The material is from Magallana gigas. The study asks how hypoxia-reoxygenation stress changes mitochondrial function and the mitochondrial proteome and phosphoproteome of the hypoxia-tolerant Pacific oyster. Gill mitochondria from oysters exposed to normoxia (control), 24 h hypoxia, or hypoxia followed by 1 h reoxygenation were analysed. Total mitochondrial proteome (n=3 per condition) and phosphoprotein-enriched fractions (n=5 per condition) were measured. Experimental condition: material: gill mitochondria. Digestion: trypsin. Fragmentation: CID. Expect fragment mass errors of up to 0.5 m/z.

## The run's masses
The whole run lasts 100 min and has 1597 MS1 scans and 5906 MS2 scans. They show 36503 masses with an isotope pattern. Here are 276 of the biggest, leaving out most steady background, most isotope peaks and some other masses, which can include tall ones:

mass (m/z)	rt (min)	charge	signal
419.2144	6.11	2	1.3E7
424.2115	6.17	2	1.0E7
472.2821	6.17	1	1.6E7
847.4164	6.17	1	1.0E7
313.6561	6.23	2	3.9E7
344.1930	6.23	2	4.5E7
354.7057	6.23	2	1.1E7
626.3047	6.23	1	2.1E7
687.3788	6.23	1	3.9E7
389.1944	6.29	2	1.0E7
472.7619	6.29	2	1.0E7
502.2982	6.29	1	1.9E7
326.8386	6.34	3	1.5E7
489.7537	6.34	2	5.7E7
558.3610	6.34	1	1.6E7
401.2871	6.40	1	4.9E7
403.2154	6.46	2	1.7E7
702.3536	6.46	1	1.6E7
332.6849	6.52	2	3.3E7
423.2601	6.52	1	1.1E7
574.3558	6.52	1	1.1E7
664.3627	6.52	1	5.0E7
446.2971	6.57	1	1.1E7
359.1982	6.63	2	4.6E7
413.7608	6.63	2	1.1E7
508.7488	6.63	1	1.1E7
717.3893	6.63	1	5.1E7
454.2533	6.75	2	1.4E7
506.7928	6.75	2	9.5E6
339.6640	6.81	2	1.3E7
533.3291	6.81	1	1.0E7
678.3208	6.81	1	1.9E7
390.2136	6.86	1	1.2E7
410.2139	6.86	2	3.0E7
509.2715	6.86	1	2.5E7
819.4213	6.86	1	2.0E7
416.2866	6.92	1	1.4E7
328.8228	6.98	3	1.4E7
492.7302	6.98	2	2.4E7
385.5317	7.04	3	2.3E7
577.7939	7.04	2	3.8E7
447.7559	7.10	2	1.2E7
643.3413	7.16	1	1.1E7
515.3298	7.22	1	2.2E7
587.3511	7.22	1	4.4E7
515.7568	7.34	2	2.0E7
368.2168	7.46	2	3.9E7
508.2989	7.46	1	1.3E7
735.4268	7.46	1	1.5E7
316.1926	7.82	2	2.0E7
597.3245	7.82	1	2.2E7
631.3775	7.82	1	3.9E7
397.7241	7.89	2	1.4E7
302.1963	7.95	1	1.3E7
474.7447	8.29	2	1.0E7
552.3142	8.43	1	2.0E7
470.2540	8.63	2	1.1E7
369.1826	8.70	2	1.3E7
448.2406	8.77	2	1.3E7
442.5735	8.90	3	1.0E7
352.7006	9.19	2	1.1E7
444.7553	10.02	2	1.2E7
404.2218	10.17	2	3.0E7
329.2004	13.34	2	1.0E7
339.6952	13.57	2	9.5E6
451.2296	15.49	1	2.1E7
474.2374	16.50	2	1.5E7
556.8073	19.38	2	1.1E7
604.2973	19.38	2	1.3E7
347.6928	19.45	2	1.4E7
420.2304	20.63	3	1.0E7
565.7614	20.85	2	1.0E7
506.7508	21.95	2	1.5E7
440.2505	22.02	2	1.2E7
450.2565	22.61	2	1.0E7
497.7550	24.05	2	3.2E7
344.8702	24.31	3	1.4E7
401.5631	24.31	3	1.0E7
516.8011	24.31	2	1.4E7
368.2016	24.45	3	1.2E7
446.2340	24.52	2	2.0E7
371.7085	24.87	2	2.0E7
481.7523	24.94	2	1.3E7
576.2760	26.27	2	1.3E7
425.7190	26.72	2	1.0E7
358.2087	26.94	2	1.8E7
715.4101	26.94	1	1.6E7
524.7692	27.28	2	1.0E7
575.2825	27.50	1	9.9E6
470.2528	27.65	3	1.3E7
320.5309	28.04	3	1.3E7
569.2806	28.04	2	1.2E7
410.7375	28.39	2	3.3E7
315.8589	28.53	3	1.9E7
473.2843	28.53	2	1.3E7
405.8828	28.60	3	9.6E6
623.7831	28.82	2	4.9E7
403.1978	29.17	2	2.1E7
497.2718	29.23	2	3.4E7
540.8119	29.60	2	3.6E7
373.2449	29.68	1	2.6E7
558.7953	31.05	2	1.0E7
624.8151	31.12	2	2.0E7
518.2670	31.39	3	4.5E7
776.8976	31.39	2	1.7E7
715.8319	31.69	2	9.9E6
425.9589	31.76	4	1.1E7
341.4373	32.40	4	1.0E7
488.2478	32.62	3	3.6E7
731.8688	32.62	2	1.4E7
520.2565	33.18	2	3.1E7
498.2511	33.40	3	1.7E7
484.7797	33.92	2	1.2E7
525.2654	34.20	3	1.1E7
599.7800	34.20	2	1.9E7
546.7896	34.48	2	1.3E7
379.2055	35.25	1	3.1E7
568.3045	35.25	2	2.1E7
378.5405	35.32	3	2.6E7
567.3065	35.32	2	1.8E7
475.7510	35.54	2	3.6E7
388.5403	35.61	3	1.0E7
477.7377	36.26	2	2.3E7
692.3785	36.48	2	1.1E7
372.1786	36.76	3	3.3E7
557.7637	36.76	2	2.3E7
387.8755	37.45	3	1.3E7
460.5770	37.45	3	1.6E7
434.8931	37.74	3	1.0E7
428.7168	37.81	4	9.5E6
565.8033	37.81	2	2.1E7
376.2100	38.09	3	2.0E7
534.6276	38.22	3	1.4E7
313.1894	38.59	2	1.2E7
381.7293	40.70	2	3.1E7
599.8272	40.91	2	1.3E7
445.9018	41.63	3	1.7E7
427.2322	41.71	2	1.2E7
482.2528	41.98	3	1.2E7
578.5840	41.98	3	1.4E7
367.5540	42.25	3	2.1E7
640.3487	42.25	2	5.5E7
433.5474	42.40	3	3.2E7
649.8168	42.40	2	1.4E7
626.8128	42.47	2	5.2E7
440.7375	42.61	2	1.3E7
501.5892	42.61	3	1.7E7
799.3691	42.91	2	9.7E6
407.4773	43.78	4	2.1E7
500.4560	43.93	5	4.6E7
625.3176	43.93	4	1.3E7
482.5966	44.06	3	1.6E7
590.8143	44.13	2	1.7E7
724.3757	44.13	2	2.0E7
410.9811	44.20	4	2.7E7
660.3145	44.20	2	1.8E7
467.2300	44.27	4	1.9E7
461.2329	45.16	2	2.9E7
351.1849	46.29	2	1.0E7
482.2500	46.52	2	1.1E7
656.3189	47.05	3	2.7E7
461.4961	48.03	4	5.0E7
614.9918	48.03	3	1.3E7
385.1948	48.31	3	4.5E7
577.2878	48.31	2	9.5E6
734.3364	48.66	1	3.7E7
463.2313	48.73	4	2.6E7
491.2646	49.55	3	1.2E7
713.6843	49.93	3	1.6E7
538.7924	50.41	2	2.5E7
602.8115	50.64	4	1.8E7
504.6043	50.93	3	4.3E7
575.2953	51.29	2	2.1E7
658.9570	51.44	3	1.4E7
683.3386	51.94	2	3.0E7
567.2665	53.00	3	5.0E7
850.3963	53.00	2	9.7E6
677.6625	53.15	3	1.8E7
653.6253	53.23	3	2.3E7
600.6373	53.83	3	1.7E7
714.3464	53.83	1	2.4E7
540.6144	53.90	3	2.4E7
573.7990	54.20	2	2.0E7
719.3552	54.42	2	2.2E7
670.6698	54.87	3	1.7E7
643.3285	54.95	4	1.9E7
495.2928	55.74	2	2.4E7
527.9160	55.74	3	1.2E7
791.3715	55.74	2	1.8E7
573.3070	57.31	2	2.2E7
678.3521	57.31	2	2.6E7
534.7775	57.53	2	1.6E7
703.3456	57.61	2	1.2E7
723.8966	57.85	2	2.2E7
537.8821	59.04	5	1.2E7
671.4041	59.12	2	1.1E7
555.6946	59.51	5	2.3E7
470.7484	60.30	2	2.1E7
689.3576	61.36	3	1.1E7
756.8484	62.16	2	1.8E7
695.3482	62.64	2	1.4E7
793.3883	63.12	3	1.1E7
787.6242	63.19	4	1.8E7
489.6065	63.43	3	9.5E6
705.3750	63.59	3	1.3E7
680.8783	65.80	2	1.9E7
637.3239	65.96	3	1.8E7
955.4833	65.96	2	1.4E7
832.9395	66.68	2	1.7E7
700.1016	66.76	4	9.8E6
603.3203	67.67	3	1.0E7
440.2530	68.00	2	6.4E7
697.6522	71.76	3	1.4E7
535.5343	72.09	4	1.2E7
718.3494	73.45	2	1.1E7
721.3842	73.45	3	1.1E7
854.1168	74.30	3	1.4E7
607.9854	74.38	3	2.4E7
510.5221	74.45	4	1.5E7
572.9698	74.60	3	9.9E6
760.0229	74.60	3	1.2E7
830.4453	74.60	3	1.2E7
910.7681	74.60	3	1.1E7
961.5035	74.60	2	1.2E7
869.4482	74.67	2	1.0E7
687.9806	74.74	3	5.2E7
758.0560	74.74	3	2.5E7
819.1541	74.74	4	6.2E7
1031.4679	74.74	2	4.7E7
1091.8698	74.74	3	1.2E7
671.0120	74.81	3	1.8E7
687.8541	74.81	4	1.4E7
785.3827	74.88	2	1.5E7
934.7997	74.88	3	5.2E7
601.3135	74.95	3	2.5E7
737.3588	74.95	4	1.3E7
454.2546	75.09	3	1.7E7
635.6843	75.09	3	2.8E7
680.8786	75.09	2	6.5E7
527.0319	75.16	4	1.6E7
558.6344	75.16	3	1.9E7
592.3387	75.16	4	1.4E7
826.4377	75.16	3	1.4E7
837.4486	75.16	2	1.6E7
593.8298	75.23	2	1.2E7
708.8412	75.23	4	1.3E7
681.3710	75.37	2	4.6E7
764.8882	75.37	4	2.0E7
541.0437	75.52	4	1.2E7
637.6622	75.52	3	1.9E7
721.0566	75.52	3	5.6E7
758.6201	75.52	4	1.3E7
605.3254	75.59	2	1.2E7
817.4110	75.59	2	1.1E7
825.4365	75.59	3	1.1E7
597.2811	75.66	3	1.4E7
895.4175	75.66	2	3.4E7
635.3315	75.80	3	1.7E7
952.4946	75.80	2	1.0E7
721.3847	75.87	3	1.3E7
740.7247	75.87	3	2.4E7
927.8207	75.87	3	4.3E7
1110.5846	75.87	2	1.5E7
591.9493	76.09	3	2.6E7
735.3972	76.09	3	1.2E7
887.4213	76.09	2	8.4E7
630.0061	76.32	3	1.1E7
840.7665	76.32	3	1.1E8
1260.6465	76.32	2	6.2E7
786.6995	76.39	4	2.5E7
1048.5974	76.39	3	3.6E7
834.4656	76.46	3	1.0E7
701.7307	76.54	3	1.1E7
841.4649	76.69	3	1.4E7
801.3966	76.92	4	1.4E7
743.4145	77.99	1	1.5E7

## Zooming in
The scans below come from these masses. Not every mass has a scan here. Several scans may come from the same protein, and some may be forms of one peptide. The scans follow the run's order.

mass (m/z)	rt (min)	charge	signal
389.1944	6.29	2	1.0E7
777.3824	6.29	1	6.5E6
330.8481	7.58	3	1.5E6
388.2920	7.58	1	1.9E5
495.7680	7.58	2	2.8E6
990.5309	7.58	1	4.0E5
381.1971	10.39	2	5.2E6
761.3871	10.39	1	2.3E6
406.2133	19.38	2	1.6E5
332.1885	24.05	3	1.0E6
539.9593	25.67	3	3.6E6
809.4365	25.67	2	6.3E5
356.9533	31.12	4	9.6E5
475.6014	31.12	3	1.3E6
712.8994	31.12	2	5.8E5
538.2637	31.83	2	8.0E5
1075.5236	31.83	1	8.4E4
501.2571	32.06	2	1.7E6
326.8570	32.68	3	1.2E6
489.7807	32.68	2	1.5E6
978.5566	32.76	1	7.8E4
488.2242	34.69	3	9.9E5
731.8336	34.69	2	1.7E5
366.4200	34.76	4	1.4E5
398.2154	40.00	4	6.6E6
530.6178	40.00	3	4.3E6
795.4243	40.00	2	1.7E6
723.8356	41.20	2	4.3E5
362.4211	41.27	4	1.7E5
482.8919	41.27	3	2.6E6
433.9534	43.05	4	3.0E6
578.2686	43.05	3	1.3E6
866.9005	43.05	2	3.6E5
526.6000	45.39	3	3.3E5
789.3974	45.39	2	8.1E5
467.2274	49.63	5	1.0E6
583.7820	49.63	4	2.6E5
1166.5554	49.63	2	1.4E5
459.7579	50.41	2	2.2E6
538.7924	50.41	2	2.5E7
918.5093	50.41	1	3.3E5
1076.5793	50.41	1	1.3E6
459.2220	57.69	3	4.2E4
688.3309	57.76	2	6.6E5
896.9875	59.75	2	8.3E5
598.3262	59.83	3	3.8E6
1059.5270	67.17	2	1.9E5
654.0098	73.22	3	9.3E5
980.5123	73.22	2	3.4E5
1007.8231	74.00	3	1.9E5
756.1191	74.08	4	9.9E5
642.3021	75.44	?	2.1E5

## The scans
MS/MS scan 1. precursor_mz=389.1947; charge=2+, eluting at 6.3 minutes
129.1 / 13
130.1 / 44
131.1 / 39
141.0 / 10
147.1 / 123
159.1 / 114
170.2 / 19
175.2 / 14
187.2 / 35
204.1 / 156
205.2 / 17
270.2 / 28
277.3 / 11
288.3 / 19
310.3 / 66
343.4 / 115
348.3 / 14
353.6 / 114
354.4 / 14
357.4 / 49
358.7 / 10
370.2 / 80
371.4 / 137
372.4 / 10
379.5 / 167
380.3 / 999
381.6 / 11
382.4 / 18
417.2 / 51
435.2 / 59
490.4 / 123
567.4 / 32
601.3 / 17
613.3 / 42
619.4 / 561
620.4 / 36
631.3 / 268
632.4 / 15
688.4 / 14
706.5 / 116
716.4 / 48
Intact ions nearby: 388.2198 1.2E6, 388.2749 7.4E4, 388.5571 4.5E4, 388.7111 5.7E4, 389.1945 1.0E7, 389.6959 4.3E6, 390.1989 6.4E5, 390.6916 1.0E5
Explained peaks:
  147.1 y1 +K
  343.4 y3 +PV
  490.4 y4 +M[+15.9949]
  619.4 y5 +E
  310.3 y5++
  706.5 y6 +S
  353.6 y6++
  159.1 b2 +AS
  435.2 b4 +EM[+15.9949]
  631.3 b6 +PV
  130.1 y1-NH3
  270.2 b3-H2O
  417.2 b4-H2O
  613.3 b6-H2O
  380.3 p-H2O++
  620.4 y5 isotope
  632.4 b6 isotope
Best hit: ASEM[+15.9949]PVK
Probability: 0.99
From: Uncharacterized protein (A0A8W8HW99, Magallana gigas)

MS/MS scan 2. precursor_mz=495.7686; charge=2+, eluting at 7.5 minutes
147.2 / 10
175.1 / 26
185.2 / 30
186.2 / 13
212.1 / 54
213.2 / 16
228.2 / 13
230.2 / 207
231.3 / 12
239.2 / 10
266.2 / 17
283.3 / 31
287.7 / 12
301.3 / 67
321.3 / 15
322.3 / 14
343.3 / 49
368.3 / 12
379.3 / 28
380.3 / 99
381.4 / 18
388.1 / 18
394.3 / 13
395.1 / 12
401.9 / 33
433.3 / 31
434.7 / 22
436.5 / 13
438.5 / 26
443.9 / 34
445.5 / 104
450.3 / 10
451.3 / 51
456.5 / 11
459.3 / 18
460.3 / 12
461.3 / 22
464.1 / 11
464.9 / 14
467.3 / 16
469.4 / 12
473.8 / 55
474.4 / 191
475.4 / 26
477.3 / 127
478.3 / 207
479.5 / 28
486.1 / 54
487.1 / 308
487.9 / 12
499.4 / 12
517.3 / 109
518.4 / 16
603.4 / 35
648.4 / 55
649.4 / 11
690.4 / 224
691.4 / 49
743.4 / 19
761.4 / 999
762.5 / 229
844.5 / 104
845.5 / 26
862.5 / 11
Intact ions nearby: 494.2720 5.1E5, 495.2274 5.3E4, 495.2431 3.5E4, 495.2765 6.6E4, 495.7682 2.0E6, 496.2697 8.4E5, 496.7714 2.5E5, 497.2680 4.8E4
Compared with scan 1, the neutral mass is about 213.15 Da heavier. The peaks in common include that scan's y3. Moved by the same mass: that scan's b4 to 648.4 (b6 here), b6 to 844.5 (b8 here).
Explained peaks:
  343.3 y3 +PVK
  474.4 y4 +M
  603.4 y5 +E
  690.4 y6 +S
  761.4 y7 +A
  445.5 y8++ +K
  230.2 b2 +TK
  301.3 b3 +A
  517.3 b5 +SE
  648.4 b6 +M
  844.5 b8 +PV
  212.1 b2-H2O
  283.3 b3-H2O
  487.1 p-H2O++
  475.4 y4 isotope
  518.4 b5 isotope
  649.4 b6 isotope
  691.4 y6 isotope
  762.5 y7 isotope
  845.5 b8 isotope
Best hit: TKASEMPVK
Probability: 0.99
From: Uncharacterized protein (A0A8W8HW99, Magallana gigas)

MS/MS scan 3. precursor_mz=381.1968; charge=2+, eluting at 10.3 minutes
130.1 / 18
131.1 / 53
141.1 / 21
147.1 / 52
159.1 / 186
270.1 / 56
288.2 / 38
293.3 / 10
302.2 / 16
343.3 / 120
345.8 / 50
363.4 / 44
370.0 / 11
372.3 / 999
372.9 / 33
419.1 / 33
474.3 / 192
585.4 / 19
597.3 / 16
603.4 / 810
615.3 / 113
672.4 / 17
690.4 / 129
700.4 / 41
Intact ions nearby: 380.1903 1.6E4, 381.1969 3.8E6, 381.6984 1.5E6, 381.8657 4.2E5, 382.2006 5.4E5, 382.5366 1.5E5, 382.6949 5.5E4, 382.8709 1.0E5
Relative to scan 1, the neutral mass is about 16.00 Da lighter. Shared peaks include that scan's b2, y1 and y3. Shifted by that mass: that scan's b4 to 419.1, b6 to 615.3, y4 to 474.3, y5 to 603.4, y6 to 690.4.
Explained peaks:
  147.1 y1 +K
  343.3 y3 +PV
  474.3 y4 +M
  603.4 y5 +E
  690.4 y6 +S
  345.8 y6++
  159.1 b2 +AS
  288.2 b3 +E
  419.1 b4 +M
  615.3 b6 +PV
  130.1 y1-NH3
  672.4 y6-H2O
  141.1 b2-H2O
  270.1 b3-H2O
  597.3 b6-H2O
  131.1 a2
  372.3 p-H2O++
Best hit: ASEMPVK
Probability: 0.99
From: Uncharacterized protein (A0A8W8HW99, Magallana gigas)

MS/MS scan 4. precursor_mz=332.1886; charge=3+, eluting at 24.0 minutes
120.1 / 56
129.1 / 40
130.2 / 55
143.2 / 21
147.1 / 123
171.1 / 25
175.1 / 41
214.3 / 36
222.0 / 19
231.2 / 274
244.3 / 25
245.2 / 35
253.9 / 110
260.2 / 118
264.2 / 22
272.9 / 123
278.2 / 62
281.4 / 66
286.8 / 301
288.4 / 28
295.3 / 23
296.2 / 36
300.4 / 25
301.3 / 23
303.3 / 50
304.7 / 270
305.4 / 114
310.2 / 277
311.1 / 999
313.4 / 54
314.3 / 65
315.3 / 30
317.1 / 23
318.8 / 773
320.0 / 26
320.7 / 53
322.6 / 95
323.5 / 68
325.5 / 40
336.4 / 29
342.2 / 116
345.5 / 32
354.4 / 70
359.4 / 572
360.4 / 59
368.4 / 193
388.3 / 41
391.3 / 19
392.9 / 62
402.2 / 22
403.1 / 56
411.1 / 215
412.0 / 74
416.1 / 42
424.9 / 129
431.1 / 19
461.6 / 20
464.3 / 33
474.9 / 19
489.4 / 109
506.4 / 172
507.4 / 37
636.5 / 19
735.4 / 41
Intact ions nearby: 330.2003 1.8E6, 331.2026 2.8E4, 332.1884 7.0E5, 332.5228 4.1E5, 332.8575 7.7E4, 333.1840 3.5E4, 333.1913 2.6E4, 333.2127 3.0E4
Explained peaks:
  147.1 y1 +K
  260.2 y2 +L
  359.4 y3 +V
  506.4 y4 +M[+15.9949]
  253.9 y4++
  214.3 b2 +GR
  342.2 b3 +Q
  489.4 b4 +F
  318.8 b5++ +M[+15.9949]
  735.4 b6 +V
  368.4 b6++
  424.9 b7++ +L
  130.2 y1-NH3
  314.3 a3
  120.1 immonium F
  360.4 y3 isotope
  507.4 y4 isotope
Best hit: GRQFM[+15.9949]VLK
Probability: 0.99
From: Uncharacterized protein (A0A8W8HW99, Magallana gigas)

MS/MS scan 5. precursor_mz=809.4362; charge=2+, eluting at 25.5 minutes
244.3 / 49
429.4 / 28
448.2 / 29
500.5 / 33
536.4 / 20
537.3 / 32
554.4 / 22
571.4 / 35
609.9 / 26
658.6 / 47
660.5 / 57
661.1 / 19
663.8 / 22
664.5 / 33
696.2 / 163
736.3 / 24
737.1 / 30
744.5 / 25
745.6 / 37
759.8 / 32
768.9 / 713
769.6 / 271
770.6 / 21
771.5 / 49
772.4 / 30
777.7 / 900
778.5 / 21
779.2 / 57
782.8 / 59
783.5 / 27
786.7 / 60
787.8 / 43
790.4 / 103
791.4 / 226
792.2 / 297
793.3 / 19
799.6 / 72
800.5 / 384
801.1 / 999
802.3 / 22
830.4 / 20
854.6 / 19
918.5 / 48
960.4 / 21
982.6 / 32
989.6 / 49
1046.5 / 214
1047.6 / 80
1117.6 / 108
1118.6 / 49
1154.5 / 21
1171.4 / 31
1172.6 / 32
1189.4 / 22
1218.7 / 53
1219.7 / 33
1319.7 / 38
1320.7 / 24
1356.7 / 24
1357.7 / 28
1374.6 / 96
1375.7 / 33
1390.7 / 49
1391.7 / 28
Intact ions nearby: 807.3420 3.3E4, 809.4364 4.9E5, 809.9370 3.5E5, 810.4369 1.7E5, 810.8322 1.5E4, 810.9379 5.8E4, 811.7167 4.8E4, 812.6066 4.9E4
Explained peaks:
  244.3 y2 +PK
  571.4 y6
  771.5 y8 +LS
  918.5 y9 +M[+15.9949]
  989.6 y10 +A
  1046.5 y11 +G
  1117.6 y12 +A
  609.9 y13++ +T
  1319.7 y14 +T
  660.5 y14++
  1390.7 y15 +A
  696.2 y15++
  745.6 y16++ +V
  960.4 b10
  1118.6 b12 +SA
  1374.6 b15 +AGK
  830.4 b9-NH3
  1172.6 b13-NH3
  1356.7 b15-H2O
  1357.7 b15-NH3
  800.5 p-H2O++
  772.4 y8 isotope
  1320.7 y14 isotope
  1375.7 b15 isotope
  1391.7 y15 isotope
Best hit: QVATTAGAM[+15.9949]LSAAGKPK
Probability: 0.99
From: Uncharacterized protein (A0A8W8HW99, Magallana gigas)

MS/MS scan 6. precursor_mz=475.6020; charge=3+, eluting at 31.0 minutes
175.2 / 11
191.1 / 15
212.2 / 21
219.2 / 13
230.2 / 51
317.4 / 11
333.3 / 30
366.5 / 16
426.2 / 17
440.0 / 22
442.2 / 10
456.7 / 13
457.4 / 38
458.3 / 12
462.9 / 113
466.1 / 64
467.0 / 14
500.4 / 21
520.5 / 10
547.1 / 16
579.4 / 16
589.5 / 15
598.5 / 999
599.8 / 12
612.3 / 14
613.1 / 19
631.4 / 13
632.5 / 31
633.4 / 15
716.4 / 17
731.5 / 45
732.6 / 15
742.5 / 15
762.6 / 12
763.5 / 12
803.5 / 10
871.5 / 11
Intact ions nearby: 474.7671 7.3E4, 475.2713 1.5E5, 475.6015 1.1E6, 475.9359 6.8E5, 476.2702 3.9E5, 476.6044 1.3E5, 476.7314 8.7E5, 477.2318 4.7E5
Explained peaks:
  333.3 y3 +GTR
  871.5 y7
  500.4 y8++ +K
  598.5 y10++ +PV
  230.2 b2 +TK
  212.2 b2-H2O
Best hit: TKPVKEYVFGTR
Probability: 0.99
From: a variant or close relative of Uncharacterized protein (A0A8W8HW99, Magallana gigas)

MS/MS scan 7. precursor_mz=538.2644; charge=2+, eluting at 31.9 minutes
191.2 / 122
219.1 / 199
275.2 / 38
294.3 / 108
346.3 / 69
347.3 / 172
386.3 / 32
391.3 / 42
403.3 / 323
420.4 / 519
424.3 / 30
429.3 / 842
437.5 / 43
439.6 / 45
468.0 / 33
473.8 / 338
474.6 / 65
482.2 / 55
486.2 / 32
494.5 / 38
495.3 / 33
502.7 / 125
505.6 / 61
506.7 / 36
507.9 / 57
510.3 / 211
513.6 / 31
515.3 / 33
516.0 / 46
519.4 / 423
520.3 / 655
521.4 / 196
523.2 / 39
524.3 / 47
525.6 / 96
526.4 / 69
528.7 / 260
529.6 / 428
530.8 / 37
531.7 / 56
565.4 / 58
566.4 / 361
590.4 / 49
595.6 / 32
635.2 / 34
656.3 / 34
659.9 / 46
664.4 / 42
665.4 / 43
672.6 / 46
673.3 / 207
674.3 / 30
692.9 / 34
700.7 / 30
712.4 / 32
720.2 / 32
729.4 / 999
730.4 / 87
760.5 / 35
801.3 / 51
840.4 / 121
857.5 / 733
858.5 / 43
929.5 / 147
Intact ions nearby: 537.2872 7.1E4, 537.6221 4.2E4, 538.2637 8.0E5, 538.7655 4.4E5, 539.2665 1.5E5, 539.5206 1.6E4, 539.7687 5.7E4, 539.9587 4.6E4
Explained peaks:
  275.2 y2 +QK
  346.3 y3 +A
  403.3 y4 +G
  566.4 y5 +Y
  729.4 y6 +Y
  857.5 y7 +Q
  429.3 y7++
  502.7 y8++ +F
  219.1 b2 +AF
  347.3 b3 +Q
  510.3 b4 +Y
  673.3 b5 +Y
  929.5 b8 +GAQ
  386.3 y4-NH3
  840.4 y7-NH3
  656.3 b5-NH3
  191.2 a2
  529.6 p-H2O++
  674.3 b5 isotope
  858.5 y7 isotope
Best hit: AFQYYGAQK
Probability: 0.99
From: Uncharacterized protein (A0A8W8JXW4, Magallana gigas)

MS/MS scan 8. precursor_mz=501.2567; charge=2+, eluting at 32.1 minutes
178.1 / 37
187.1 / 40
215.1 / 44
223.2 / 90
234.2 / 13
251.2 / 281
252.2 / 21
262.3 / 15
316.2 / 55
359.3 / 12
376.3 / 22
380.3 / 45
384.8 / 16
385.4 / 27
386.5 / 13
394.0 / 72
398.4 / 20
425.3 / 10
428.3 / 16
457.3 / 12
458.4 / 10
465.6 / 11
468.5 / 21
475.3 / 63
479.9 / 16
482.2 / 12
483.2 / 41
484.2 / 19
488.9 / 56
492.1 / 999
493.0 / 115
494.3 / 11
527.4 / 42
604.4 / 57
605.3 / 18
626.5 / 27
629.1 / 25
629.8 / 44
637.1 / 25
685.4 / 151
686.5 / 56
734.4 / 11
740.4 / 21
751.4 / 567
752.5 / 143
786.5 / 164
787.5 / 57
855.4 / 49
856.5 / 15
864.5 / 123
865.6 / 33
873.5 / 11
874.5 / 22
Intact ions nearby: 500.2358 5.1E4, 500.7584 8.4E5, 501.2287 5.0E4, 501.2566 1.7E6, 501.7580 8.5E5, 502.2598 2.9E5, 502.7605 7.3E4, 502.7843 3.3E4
Explained peaks:
  475.3 y4
  604.4 y5 +E
  751.4 y6 +F
  864.5 y7 +L
  251.2 b2 +HL
  527.4 b4 +FE
  626.5 b5 +V
  740.4 b6 +N
  855.4 b7 +D
  380.3 b3-H2O
  223.2 a2
  492.1 p-H2O++
  605.3 y5 isotope
  752.5 y6 isotope
  856.5 b7 isotope
  865.6 y7 isotope
Best hit: HLFEVNDK
Probability: 0.99
From: Mitochondrial import inner membrane translocase subunit Tim16 (A0A8W8KRV1, Magallana gigas)

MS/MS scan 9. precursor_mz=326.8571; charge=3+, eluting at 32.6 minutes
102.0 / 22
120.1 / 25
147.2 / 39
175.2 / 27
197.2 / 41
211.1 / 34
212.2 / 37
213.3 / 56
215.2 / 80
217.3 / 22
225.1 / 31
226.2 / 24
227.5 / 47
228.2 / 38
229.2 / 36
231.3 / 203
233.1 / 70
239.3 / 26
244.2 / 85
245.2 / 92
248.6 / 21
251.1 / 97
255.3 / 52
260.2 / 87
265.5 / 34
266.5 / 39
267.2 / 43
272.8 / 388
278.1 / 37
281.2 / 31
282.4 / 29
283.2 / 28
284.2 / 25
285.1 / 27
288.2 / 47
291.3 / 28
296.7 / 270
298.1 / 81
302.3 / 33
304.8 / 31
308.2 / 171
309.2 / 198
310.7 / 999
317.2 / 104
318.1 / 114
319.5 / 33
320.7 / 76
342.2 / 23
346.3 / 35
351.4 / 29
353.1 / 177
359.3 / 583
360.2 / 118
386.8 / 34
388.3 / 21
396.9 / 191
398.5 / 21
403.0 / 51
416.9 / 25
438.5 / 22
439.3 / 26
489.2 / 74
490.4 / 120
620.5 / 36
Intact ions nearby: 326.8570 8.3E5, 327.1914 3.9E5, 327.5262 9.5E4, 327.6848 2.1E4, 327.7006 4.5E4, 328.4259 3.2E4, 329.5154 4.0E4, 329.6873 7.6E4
Compared with scan 4, this peptide measures about 15.99 Da lighter. Recurring here: scan 4's b4, y1, y2 and y3. Moved by the same mass, divided by the ion's charge: that scan's b5++ to 310.7, y4 to 490.4.
Explained peaks:
  147.2 y1 +K
  260.2 y2 +L
  359.3 y3 +V
  490.4 y4 +M
  308.2 y7+++ +RQF
  489.2 b4
  245.2 b4++
  310.7 b5++ +M
  120.1 immonium F
Best hit: GRQFMVLK
Probability: 0.95
From: Uncharacterized protein (A0A8W8HW99, Magallana gigas)

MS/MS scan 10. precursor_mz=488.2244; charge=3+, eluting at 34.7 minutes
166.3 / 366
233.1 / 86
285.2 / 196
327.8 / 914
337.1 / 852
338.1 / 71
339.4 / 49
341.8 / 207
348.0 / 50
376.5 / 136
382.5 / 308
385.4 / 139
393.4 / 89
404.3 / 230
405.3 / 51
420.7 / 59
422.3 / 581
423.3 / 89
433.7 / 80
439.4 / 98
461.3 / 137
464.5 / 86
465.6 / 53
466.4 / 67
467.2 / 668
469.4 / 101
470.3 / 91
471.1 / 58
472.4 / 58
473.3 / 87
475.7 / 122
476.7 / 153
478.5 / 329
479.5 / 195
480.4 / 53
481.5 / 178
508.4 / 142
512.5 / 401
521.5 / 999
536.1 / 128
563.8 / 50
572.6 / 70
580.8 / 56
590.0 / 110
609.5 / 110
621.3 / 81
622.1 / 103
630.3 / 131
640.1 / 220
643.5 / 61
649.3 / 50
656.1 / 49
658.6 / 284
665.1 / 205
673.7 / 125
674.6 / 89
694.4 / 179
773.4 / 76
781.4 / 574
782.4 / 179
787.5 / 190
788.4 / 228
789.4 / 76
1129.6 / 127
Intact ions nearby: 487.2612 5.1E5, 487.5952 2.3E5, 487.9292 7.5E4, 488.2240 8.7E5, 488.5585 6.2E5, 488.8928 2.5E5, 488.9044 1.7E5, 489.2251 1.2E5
Explained peaks:
  393.4 y3 +M[+15.9949]VK
  508.4 y4 +D
  694.4 y5 +W
  348.0 y5++
  781.4 y6 +S
  521.5 y8++ +PY
  590.0 y9++ +H
  285.2 b2 +FH
  422.3 b3 +H
  341.8 b5++ +PY
  385.4 b6++ +S
  478.5 b7++ +W
  536.1 b8++ +D
  609.5 b9++ +M[+15.9949]
  382.5 y6-H2O++
  512.5 y8-H2O++
  580.8 y9-H2O++
  404.3 b3-H2O
  469.4 b7-H2O++
  658.6 y10++ or b10++
  405.3 b3-H2O isotope
  423.3 b3 isotope
  782.4 y6 isotope
Best hit: FHHPYSWDM[+15.9949]VK
Probability: 0.99
From: Uncharacterized protein (A0A8W8HW99, Magallana gigas)

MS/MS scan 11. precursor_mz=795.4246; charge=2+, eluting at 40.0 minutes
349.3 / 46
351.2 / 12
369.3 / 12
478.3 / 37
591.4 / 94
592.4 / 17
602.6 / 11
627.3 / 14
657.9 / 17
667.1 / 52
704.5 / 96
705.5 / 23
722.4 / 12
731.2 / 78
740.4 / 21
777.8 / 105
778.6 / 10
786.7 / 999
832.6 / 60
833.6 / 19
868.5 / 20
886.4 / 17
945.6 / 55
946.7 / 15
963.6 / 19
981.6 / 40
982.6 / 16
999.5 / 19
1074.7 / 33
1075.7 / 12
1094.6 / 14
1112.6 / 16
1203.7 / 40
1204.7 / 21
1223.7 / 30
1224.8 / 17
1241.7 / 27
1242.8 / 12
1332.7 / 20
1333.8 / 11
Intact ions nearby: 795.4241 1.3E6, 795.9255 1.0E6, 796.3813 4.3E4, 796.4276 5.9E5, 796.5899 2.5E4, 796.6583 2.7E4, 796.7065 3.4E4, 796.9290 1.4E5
Explained peaks:
  349.3 y3 +SSR
  478.3 y4 +E
  591.4 y5 +L
  704.5 y6 +I
  832.6 y7 +K
  945.6 y8 +L
  1074.7 y9 +E
  1203.7 y10 +E
  667.1 y11++ +E
  731.2 y12++ +K
  999.5 b8
  1241.7 b10 +LE
  740.4 b6-H2O
  868.5 b7-H2O
  981.6 b8-H2O
  1223.7 b10-H2O
  786.7 p-H2O++
  592.4 y5 isotope
  705.5 y6 isotope
  833.6 y7 isotope
  946.7 y8 isotope
  1075.7 y9 isotope
  1204.7 y10 isotope
  1224.8 b10-H2O isotope
  1242.8 b10 isotope
Best hit: EKEEELKILESSR
Probability: 0.99
From: Uncharacterized protein (A0A8W8HW99, Magallana gigas)

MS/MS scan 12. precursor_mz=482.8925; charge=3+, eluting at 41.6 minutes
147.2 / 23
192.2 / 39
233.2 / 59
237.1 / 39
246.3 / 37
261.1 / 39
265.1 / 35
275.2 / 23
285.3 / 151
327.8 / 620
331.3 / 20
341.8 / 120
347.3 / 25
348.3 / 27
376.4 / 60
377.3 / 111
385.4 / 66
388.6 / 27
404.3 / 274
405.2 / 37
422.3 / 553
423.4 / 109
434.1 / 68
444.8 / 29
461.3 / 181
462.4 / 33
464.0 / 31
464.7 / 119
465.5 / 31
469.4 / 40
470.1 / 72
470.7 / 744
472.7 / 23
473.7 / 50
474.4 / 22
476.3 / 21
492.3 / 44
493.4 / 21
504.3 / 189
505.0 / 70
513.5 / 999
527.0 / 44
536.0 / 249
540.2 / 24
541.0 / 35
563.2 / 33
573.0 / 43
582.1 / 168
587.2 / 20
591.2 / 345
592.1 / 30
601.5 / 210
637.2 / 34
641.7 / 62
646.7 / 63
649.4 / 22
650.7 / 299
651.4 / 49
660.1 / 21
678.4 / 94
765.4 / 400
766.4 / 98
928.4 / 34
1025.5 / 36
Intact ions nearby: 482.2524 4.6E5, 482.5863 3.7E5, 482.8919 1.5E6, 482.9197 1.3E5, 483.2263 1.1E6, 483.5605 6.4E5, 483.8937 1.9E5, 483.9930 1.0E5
Against scan 10, this peptide measures about 16.00 Da lighter. Recurring here: scan 10's b2, b3, b5++, b6++ and b8++. Shifted by that mass, divided by the ion's charge: scan 10's b9++ to 601.5, y3 to 377.3, y4 to 492.3, y5 to 678.4, y6 to 765.4.
Explained peaks:
  147.2 y1 +K
  246.3 y2 +V
  377.3 y3 +M
  492.3 y4 +D
  678.4 y5 +W
  765.4 y6 +S
  464.7 y7++ +Y
  1025.5 y8 +P
  513.5 y8++
  582.1 y9++ +H
  285.3 b2 +FH
  422.3 b3 +H
  341.8 b5++ +PY
  385.4 b6++ +S
  536.0 b8++ +WD
  601.5 b9++ +M
  474.4 y4-H2O
  504.3 y8-H2O++
  404.3 b3-H2O
  650.7 y10++ or b10++
  405.2 b3-H2O isotope
  423.4 b3 isotope
  766.4 y6 isotope
Best hit: FHHPYSWDMVK
Probability: 0.99
From: Uncharacterized protein (A0A8W8HW99, Magallana gigas)

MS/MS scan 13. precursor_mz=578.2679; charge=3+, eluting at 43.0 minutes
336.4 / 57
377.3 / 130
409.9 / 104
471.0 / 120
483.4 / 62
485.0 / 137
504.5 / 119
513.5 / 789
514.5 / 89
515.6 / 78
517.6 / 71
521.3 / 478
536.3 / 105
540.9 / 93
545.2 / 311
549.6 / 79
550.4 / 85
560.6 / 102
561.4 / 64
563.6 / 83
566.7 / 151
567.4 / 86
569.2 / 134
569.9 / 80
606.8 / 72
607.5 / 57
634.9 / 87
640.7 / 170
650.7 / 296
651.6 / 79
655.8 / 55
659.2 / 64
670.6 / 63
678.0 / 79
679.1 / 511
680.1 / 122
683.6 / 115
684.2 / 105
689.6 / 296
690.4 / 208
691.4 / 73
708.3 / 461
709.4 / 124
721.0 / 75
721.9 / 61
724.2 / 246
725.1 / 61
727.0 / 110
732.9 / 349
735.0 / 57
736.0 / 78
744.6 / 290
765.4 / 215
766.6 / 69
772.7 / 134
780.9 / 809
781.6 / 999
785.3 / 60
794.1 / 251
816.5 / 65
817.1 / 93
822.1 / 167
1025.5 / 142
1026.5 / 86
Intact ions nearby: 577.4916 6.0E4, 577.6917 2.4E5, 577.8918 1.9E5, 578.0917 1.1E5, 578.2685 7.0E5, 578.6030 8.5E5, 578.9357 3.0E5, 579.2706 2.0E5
Compared with scan 12, this peptide measures about 286.13 Da heavier. The peaks in common include that scan's y3, y6, y8 and y8++. Shifted by that mass, divided by the ion's charge: that scan's b3 to 708.3 (b6 here), b5++ to 485.0 (b8++ here), b8++ to 679.1 (b11++ here), b9++ to 744.6 (b12++ here).
Explained peaks:
  377.3 y3 +MVK
  765.4 y6 +SWD
  1025.5 y8 +PY
  513.5 y8++
  650.7 y10++ +HH
  724.2 y11++ +F
  780.9 y12++ +N
  521.3 y12+++
  816.5 y13++ +A
  708.3 b6
  485.0 b8++ +PY
  679.1 b11++ +SWD
  744.6 b12++ +M
  794.1 b13++ +V
  690.4 b6-H2O
  709.4 b6 isotope
  766.6 y6 isotope
  1026.5 y8 isotope
Best hit: TANFHHPYSWDMVK
Probability: 0.99
From: Uncharacterized protein (A0A8W8HW99, Magallana gigas)

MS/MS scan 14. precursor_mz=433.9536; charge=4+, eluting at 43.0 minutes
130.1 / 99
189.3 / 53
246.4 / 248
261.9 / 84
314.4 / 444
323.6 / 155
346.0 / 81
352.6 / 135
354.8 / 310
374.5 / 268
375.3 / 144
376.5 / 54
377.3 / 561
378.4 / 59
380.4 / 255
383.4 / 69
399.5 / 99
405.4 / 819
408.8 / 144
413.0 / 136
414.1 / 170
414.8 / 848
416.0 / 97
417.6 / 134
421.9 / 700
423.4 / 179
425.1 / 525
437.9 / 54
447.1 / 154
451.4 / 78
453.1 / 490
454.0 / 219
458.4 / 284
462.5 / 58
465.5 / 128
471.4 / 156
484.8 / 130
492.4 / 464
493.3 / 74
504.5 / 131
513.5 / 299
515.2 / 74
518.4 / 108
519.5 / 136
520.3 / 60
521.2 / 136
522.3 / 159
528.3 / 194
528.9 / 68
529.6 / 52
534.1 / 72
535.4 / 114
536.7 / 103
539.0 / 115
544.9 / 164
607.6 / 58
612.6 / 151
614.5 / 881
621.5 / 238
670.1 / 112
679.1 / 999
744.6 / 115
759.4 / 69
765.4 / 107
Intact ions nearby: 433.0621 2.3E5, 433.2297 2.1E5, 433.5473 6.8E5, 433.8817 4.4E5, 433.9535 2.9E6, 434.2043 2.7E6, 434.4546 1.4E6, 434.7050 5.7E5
Same neutral mass as scan 13, in a different charge state and at about the same time. Recurring here: that scan's b8++, b11++, b12++, y3, y6, y8++ and y12+++.
Explained peaks:
  246.4 y2 +VK
  377.3 y3 +M
  189.3 y3++
  492.4 y4 +D
  765.4 y6 +SW
  383.4 y6++
  513.5 y8++ +PY
  521.2 y12+++
  354.8 b6++
  484.8 b8++ +PY
  528.3 b9++ +S
  621.5 b10++ +W
  414.8 b10+++
  679.1 b11++ +D
  453.1 b11+++
  744.6 b12++ +M
  519.5 b9-H2O++
  378.4 y3 isotope
  493.3 y4 isotope
Best hit: TANFHHPYSWDMVK
Probability: 0.99
From: Uncharacterized protein (A0A8W8HW99, Magallana gigas)

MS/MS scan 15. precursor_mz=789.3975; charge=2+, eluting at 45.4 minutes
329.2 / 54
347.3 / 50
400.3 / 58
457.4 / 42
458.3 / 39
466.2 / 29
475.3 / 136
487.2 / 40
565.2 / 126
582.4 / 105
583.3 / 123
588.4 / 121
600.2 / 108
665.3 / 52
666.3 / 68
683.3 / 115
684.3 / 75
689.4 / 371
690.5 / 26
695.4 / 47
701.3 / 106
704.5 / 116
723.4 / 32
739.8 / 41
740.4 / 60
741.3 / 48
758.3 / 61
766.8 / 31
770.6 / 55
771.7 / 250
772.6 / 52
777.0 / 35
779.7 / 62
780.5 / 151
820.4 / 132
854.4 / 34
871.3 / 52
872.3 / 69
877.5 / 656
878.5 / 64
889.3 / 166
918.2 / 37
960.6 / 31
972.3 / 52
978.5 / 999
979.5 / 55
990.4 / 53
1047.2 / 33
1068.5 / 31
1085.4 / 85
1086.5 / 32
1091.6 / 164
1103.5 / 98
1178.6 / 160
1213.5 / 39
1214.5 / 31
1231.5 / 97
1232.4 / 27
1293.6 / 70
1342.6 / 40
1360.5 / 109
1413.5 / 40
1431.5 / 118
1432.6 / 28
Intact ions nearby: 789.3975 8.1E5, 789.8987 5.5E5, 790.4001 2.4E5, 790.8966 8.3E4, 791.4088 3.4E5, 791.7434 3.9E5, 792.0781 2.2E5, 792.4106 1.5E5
Explained peaks:
  347.3 y3 +EAK
  475.3 y4 +Q
  588.4 y5 +L
  689.4 y6 +T
  820.4 y7 +M
  877.5 y8 +G
  978.5 y9 +T
  1091.6 y10 +I
  1178.6 y11 +S
  1293.6 y12 +D
  704.5 y13++ +N
  739.8 y14++ +A
  400.3 b4
  487.2 b5 +S
  600.2 b6 +I
  701.3 b7 +T
  758.3 b8 +G
  889.3 b9 +M
  990.4 b10 +T
  1103.5 b11 +L
  1231.5 b12 +Q
  1360.5 b13 +E
  329.2 y3-H2O
  960.6 y9-H2O
  583.3 b6-NH3
  683.3 b7-H2O
  740.4 b8-H2O
  871.3 b9-H2O
  872.3 b9-NH3
  1085.4 b11-H2O
  1342.6 b13-H2O
  1413.5 b14-H2O
  780.5 p-H2O++
  690.5 y6 isotope
  878.5 y8 isotope
  979.5 y9 isotope
  1232.4 b12 isotope
Best hit: VANDSITGMTLQEAK
Probability: 0.99
From: Mitochondrial import inner membrane translocase subunit Tim16 (A0A8W8KRV1, Magallana gigas)

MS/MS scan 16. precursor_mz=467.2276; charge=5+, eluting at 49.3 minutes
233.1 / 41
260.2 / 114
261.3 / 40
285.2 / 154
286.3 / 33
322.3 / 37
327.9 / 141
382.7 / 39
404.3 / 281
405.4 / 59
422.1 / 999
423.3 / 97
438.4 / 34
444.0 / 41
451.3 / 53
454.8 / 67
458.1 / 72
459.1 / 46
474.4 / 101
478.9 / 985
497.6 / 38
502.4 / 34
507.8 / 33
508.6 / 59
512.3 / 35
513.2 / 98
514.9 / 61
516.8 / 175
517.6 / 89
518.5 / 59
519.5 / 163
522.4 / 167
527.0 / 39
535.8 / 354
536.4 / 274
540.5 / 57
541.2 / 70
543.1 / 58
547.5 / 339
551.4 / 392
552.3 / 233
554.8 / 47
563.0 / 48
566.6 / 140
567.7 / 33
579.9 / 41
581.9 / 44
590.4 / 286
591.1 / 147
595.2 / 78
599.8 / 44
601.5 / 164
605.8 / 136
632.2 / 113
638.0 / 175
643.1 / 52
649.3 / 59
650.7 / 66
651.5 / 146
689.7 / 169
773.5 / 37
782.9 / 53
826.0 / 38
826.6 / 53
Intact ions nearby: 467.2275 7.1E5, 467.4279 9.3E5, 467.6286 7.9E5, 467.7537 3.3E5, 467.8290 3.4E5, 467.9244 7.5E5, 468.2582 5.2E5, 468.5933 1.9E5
Against scan 12, this peptide measures about 885.45 Da heavier. Shared peaks include that scan's b2, b3, b8++ and b9++.
Explained peaks:
  260.2 y2 +LK
  516.8 y8++
  566.6 y9++ +V
  632.2 y10++ +M
  689.7 y11++ +D
  826.0 y13++ +SW
  551.4 y13+++
  638.0 y15+++ +PY
  285.2 b2 +FH
  422.1 b3 +H
  519.5 b4 +P
  535.8 b8++
  601.5 b9++ +M
  404.3 b3-H2O
  605.8 b14+++ or y14+++
  405.4 b3-H2O isotope
Best hit: FHHPYSWDMVKEKEEELK
Probability: 0.99
From: Uncharacterized protein (A0A8W8HW99, Magallana gigas)

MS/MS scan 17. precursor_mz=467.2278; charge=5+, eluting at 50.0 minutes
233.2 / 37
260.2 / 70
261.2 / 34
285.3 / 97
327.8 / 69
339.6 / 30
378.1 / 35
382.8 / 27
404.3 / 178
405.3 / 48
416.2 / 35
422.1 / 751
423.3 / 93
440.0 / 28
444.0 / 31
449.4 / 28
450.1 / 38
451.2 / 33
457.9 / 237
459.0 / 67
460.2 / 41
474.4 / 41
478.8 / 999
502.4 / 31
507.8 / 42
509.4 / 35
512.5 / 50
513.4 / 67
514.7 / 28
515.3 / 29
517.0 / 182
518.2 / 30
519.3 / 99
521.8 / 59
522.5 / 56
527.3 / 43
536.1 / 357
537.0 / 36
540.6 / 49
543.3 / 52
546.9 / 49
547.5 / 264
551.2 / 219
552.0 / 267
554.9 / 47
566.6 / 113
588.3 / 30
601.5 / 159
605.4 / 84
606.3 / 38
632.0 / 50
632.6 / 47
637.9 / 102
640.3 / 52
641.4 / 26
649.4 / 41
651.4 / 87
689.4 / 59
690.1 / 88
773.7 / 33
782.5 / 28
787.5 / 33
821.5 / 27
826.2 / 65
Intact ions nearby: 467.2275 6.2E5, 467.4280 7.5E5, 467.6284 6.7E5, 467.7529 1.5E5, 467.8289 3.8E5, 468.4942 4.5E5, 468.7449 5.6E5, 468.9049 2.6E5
Same precursor as scan 16. The peaks in common include that scan's b2, b4, b8++, b9++, y8++, y9++, y13+++ and y15+++.
Explained peaks:
  517.0 y8++
  566.6 y9++ +V
  551.2 y13+++
  605.4 y14+++ +Y
  637.9 y15+++ +P
  285.3 b2 +FH
  519.3 b4 +HP
  536.1 b8++
  601.5 b9++ +M
  404.3 b3-H2O
  422.1 b3 or y10+++
  405.3 b3-H2O isotope
Best hit: FHHPYSWDMVKEKEEELK
Probability: 0.99
From: Uncharacterized protein (A0A8W8HW99, Magallana gigas)

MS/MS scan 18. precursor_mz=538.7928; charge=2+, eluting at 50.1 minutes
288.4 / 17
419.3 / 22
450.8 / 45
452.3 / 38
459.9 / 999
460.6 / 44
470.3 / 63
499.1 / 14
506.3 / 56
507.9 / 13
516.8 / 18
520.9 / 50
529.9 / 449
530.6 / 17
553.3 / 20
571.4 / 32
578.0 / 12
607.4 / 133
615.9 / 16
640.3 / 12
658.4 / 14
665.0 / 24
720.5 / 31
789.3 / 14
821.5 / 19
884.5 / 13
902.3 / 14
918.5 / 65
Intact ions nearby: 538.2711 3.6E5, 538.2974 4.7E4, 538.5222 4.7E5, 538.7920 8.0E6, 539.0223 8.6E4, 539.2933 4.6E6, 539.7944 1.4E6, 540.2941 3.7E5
Explained peaks:
  419.3 y3 +MLR
  506.3 y4 +S
  607.4 y5 +T
  720.5 y6 +L
  918.5 y8 +PT
  459.9 y8++
  470.3 b5
  571.4 b6 +T
  658.4 b7 +S
  450.8 y8-H2O++
  452.3 b5-H2O
  529.9 p-H2O++
Best hit: GTPTLTSMLR
Probability: 0.99
From: Uncharacterized protein (A0A8W8HW99, Magallana gigas)

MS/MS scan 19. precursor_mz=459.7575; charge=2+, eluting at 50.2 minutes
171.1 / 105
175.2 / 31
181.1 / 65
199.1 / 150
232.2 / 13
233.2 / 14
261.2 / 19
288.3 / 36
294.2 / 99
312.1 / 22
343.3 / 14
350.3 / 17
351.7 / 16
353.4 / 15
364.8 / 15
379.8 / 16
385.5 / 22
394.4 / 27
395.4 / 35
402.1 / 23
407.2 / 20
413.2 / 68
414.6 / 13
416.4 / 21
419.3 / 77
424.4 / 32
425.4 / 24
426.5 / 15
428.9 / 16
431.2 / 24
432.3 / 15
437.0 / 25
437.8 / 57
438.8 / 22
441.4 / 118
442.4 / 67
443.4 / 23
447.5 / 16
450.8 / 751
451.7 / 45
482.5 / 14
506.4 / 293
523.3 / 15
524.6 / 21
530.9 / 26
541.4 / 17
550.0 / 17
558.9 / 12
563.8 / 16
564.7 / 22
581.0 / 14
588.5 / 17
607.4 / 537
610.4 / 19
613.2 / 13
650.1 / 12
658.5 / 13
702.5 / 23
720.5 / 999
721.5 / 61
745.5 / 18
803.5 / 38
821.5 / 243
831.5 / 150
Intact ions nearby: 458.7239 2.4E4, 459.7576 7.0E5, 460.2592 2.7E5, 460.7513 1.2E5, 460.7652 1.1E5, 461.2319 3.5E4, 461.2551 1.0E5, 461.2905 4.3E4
Compared with scan 18, the neutral mass is about 158.07 Da lighter. The two peak together, so the shorter may have broken off the longer in the ion source. Shared peaks include that scan's y3, y4, y5 and y6. Moved by the same mass: scan 18's b5 to 312.1 (b3 here), b6 to 413.2 (b4 here).
Explained peaks:
  175.2 y1 +R
  288.3 y2 +L
  419.3 y3 +M
  506.4 y4 +S
  607.4 y5 +T
  720.5 y6 +L
  821.5 y7 +T
  199.1 b2 +PT
  312.1 b3 +L
  413.2 b4 +T
  702.5 y6-H2O
  803.5 y7-H2O
  181.1 b2-H2O
  294.2 b3-H2O
  395.4 b4-H2O
  171.1 a2
  450.8 p-H2O++
  721.5 y6 isotope
Best hit: PTLTSMLR
Probability: 0.99
From: Uncharacterized protein (A0A8W8HW99, Magallana gigas)

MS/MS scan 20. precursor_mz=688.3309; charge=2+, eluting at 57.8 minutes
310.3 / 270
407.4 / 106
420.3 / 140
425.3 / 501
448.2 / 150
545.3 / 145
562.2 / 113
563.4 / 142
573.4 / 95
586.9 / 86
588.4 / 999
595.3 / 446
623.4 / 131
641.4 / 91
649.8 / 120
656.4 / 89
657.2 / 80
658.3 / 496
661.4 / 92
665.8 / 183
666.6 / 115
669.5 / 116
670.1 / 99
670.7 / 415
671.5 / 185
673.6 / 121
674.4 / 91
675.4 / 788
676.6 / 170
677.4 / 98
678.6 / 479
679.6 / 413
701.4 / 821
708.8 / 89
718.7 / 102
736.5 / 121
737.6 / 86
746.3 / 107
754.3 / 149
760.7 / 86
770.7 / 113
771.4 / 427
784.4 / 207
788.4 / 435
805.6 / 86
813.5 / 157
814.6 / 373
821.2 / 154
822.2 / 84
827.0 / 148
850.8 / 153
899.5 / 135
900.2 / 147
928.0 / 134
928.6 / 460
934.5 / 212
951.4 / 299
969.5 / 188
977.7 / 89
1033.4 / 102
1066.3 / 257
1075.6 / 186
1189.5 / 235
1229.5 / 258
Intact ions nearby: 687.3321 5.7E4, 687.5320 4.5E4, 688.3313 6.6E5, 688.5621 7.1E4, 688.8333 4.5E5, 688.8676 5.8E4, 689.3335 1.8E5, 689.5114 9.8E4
Explained peaks:
  310.3 y2 +YK
  425.3 y3 +D
  588.4 y4 +Y
  701.4 y5 +I
  814.6 y6 +I
  928.6 y7 +N
  1075.6 y8 +F
  1189.5 y9 +N
  595.3 y9++
  448.2 b4
  562.2 b5 +N
  675.4 b6 +I
  788.4 b7 +I
  951.4 b8 +Y
  1229.5 b10 +DY
  545.3 b5-NH3
  658.3 b6-NH3
  771.4 b7-NH3
  934.5 b8-NH3
  420.3 a4
Best hit: GENFNIIYDYK
Probability: 0.99
From: Uncharacterized protein (A0A8W8JXW4, Magallana gigas)

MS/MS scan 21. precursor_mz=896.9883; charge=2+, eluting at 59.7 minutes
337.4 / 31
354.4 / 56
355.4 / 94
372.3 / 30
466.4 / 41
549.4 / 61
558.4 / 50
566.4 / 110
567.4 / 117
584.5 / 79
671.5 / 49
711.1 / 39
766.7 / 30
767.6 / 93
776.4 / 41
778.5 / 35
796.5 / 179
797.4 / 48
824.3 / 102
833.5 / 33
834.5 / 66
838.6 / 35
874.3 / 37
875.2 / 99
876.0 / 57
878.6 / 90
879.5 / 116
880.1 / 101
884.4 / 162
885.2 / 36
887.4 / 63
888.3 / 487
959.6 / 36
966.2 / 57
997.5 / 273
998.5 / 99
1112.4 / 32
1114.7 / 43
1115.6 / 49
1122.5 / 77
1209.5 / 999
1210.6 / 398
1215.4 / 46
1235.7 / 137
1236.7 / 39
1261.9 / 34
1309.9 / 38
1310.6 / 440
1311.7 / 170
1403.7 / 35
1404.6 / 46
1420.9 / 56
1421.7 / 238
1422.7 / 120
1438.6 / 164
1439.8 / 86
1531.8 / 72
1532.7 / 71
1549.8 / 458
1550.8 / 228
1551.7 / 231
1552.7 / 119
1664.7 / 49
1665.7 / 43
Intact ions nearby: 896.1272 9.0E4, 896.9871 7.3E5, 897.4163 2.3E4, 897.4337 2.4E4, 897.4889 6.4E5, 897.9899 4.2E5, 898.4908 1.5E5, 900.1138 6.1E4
Explained peaks:
  372.3 y3 +QPK
  558.4 y4 +W
  671.5 y5 +L
  834.5 y6 +Y
  997.5 y7 +Y
  1209.5 y9 +PD
  1310.6 y10 +T
  1438.6 y11 +Q
  1551.7 y12 +L
  776.4 y12++
  1664.7 y13 +I
  355.4 b3 +KIL
  584.5 b5 +QT
  796.5 b7 +PD
  959.6 b8 +Y
  1122.5 b9 +Y
  1235.7 b10 +L
  1421.7 b11 +W
  1549.8 b12 +Q
  466.4 b4-NH3
  566.4 b5-H2O
  567.4 b5-NH3
  778.5 b7-H2O
  1403.7 b11-H2O
  1404.6 b11-NH3
  1531.8 b12-H2O
  888.3 p-H2O++
  797.4 b7 isotope
  998.5 y7 isotope
  1210.6 y9 isotope
  1236.7 b10 isotope
  1311.7 y10 isotope
  1422.7 b11 isotope
  1439.8 y11 isotope
  1550.8 b12 isotope
  1552.7 y12 isotope
  1665.7 y13 isotope
Best hit: KILQTPDYYLWQPK
Probability: 0.99
From: Uncharacterized protein (A0A8W8HW99, Magallana gigas)

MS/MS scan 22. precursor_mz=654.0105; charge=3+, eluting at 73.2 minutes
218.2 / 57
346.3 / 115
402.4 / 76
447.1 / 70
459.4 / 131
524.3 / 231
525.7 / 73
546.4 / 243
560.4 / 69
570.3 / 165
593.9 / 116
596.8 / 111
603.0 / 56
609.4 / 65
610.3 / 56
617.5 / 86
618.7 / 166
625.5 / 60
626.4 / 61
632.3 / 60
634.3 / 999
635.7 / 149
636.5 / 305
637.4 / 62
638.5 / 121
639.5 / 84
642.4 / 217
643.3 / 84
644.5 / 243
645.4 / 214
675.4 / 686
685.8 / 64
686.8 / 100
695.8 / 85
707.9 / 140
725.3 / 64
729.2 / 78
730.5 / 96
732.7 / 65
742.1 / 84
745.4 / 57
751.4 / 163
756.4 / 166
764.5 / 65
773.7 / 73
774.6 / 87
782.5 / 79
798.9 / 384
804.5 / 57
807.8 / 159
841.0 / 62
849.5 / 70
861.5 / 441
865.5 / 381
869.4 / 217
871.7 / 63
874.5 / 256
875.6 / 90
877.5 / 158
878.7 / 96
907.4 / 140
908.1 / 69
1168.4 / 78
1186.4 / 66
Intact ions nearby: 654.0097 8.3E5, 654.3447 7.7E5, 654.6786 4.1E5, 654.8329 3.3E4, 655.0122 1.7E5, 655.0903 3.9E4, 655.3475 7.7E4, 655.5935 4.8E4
Explained peaks:
  218.2 y2 +AK
  346.3 y3 +Q
  459.4 y4 +L
  546.4 y5 +S
  675.4 y6 +E
  774.6 y7 +V
  603.0 y11++
  695.8 y13++ +GE
  745.4 y14++ +V
  874.5 y16++ +EE
  570.3 b5
  756.4 b7 +GE
  869.4 b8 +I
  707.9 b13++
  751.4 b14++ +S
  807.8 b15++ +L
  907.4 b17++ +QA
  686.8 y13-H2O++
  865.5 y16-H2O++
  609.4 b6-H2O
  634.3 b12-H2O++
  798.9 b15-H2O++
  593.9 b11++ or y11-H2O++
Best hit: LVEEVGEISETVESLQAK
Probability: 0.99
From: Tektin (A0A8W8II07, Magallana gigas)

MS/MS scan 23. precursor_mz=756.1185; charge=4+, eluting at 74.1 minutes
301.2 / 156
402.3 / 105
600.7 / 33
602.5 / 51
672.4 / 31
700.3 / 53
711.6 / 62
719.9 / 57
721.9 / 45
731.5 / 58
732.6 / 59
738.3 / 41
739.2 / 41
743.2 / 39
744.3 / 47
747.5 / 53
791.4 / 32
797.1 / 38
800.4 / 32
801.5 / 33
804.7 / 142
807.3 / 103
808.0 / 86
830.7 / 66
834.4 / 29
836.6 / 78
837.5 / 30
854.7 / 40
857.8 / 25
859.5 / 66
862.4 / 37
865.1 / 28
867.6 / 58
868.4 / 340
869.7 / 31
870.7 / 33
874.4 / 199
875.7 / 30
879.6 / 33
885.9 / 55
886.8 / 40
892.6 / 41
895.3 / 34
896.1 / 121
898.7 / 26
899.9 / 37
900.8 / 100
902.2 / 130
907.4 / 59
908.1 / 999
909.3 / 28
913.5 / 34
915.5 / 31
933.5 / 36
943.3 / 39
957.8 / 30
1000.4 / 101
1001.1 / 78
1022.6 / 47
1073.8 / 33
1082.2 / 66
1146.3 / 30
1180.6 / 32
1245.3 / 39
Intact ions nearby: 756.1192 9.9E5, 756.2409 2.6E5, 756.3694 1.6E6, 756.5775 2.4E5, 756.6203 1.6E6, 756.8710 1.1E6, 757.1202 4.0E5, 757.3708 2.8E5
Explained peaks:
  301.2 y3 +PGK
  402.3 y4 +T
  602.5 y6 +SL
  731.5 y7 +E
  859.5 y8 +Q
  1022.6 y9 +Y
  1180.6 b11
  711.6 b13++ +KI
  804.7 b14++ +W
  1000.4 b17++ +YND
  1082.2 b18++ +Y
  1146.3 b19++ +Q
  874.4 b22+++ +ESL
  908.1 b23+++ +T
  791.4 b8-H2O
  868.4 b22-H2O+++
  902.2 b23-H2O+++ or b23-NH3+++
Best hit: HLGADLSDEEIKIWYNDYQESLTPGK
Probability: 0.99
From: Sulfhydryl light chain (CGI_10025417, K1PT39, Magallana gigas)

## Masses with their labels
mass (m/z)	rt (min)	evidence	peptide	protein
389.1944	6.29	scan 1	ASEM[+15.9949]PVK	Uncharacterized protein (A0A8W8HW99)
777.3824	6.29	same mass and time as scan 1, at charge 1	ASEM[+15.9949]PVK	Uncharacterized protein (A0A8W8HW99)
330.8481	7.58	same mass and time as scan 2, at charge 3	TKASEMPVK	Uncharacterized protein (A0A8W8HW99)
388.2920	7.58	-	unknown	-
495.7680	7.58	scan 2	TKASEMPVK	Uncharacterized protein (A0A8W8HW99)
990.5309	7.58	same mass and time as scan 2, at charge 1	TKASEMPVK	Uncharacterized protein (A0A8W8HW99)
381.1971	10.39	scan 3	ASEMPVK	Uncharacterized protein (A0A8W8HW99)
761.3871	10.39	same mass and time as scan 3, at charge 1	ASEMPVK	Uncharacterized protein (A0A8W8HW99)
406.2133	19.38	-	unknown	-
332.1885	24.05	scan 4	GRQFM[+15.9949]VLK	Uncharacterized protein (A0A8W8HW99)
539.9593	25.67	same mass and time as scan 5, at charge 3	QVATTAGAM[+15.9949]LSAAGKPK	Uncharacterized protein (A0A8W8HW99)
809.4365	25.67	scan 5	QVATTAGAM[+15.9949]LSAAGKPK	Uncharacterized protein (A0A8W8HW99)
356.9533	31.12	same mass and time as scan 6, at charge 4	TKPVKEYVFGTR	a variant or close relative of Uncharacterized protein (A0A8W8HW99)
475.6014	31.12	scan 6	TKPVKEYVFGTR	a variant or close relative of Uncharacterized protein (A0A8W8HW99)
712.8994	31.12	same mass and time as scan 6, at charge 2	TKPVKEYVFGTR	a variant or close relative of Uncharacterized protein (A0A8W8HW99)
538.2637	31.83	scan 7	AFQYYGAQK	Uncharacterized protein (A0A8W8JXW4)
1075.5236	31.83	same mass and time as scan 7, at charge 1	AFQYYGAQK	Uncharacterized protein (A0A8W8JXW4)
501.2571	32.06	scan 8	HLFEVNDK	Mitochondrial import inner membrane translocase subunit Tim16 (A0A8W8KRV1)
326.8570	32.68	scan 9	GRQFMVLK	Uncharacterized protein (A0A8W8HW99)
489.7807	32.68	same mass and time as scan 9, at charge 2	GRQFMVLK	Uncharacterized protein (A0A8W8HW99)
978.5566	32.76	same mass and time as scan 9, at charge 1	GRQFMVLK	Uncharacterized protein (A0A8W8HW99)
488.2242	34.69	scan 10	FHHPYSWDM[+15.9949]VK	Uncharacterized protein (A0A8W8HW99)
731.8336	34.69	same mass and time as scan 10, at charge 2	FHHPYSWDM[+15.9949]VK	Uncharacterized protein (A0A8W8HW99)
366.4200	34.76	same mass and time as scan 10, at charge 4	FHHPYSWDM[+15.9949]VK	Uncharacterized protein (A0A8W8HW99)
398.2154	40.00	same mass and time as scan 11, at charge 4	EKEEELKILESSR	Uncharacterized protein (A0A8W8HW99)
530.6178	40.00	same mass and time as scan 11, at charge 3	EKEEELKILESSR	Uncharacterized protein (A0A8W8HW99)
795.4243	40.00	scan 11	EKEEELKILESSR	Uncharacterized protein (A0A8W8HW99)
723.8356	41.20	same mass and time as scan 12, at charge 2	FHHPYSWDMVK	Uncharacterized protein (A0A8W8HW99)
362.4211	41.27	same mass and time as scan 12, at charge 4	FHHPYSWDMVK	Uncharacterized protein (A0A8W8HW99)
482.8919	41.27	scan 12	FHHPYSWDMVK	Uncharacterized protein (A0A8W8HW99)
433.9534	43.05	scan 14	TANFHHPYSWDMVK	Uncharacterized protein (A0A8W8HW99)
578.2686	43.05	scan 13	TANFHHPYSWDMVK	Uncharacterized protein (A0A8W8HW99)
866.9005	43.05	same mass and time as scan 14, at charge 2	TANFHHPYSWDMVK	Uncharacterized protein (A0A8W8HW99)
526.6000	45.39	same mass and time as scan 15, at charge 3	VANDSITGMTLQEAK	Mitochondrial import inner membrane translocase subunit Tim16 (A0A8W8KRV1)
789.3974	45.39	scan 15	VANDSITGMTLQEAK	Mitochondrial import inner membrane translocase subunit Tim16 (A0A8W8KRV1)
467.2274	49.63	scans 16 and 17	FHHPYSWDMVKEKEEELK	Uncharacterized protein (A0A8W8HW99)
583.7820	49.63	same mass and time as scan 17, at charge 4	FHHPYSWDMVKEKEEELK	Uncharacterized protein (A0A8W8HW99)
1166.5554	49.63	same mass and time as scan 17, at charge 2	FHHPYSWDMVKEKEEELK	Uncharacterized protein (A0A8W8HW99)
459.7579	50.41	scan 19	PTLTSMLR	Uncharacterized protein (A0A8W8HW99)
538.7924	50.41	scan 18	GTPTLTSMLR	Uncharacterized protein (A0A8W8HW99)
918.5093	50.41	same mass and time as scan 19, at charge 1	PTLTSMLR	Uncharacterized protein (A0A8W8HW99)
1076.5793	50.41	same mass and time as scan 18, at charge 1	GTPTLTSMLR	Uncharacterized protein (A0A8W8HW99)
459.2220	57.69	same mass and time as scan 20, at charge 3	GENFNIIYDYK	Uncharacterized protein (A0A8W8JXW4)
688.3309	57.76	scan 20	GENFNIIYDYK	Uncharacterized protein (A0A8W8JXW4)
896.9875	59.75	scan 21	KILQTPDYYLWQPK	Uncharacterized protein (A0A8W8HW99)
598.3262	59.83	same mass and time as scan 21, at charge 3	KILQTPDYYLWQPK	Uncharacterized protein (A0A8W8HW99)
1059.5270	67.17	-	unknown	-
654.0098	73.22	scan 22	LVEEVGEISETVESLQAK	Tektin (A0A8W8II07)
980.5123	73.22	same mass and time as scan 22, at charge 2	LVEEVGEISETVESLQAK	Tektin (A0A8W8II07)
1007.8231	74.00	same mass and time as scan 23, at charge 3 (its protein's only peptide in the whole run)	HLGADLSDEEIKIWYNDYQESLTPGK	Sulfhydryl light chain (K1PT39) (rests on one peptide)
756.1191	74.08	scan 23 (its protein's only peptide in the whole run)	HLGADLSDEEIKIWYNDYQESLTPGK	Sulfhydryl light chain (K1PT39) (rests on one peptide)
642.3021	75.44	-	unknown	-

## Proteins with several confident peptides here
- Scans 1, 2, 3, 4, 5, 6, 9, 10, 11, 12, 13, 14, 16, 17, 18, 19 and 21: 12 peptides of Uncharacterized protein (A0A8W8HW99, Magallana gigas) or of its close relatives.
- Scans 7 and 20: 2 peptides of Uncharacterized protein (A0A8W8JXW4, Magallana gigas). These scans cover residues 62-81 of its 216 residues.
- Scans 8 and 15: 2 peptides of Mitochondrial import inner membrane translocase subunit Tim16 (A0A8W8KRV1, Magallana gigas). These scans cover residues 87-101 and 121-128 of its 167 residues.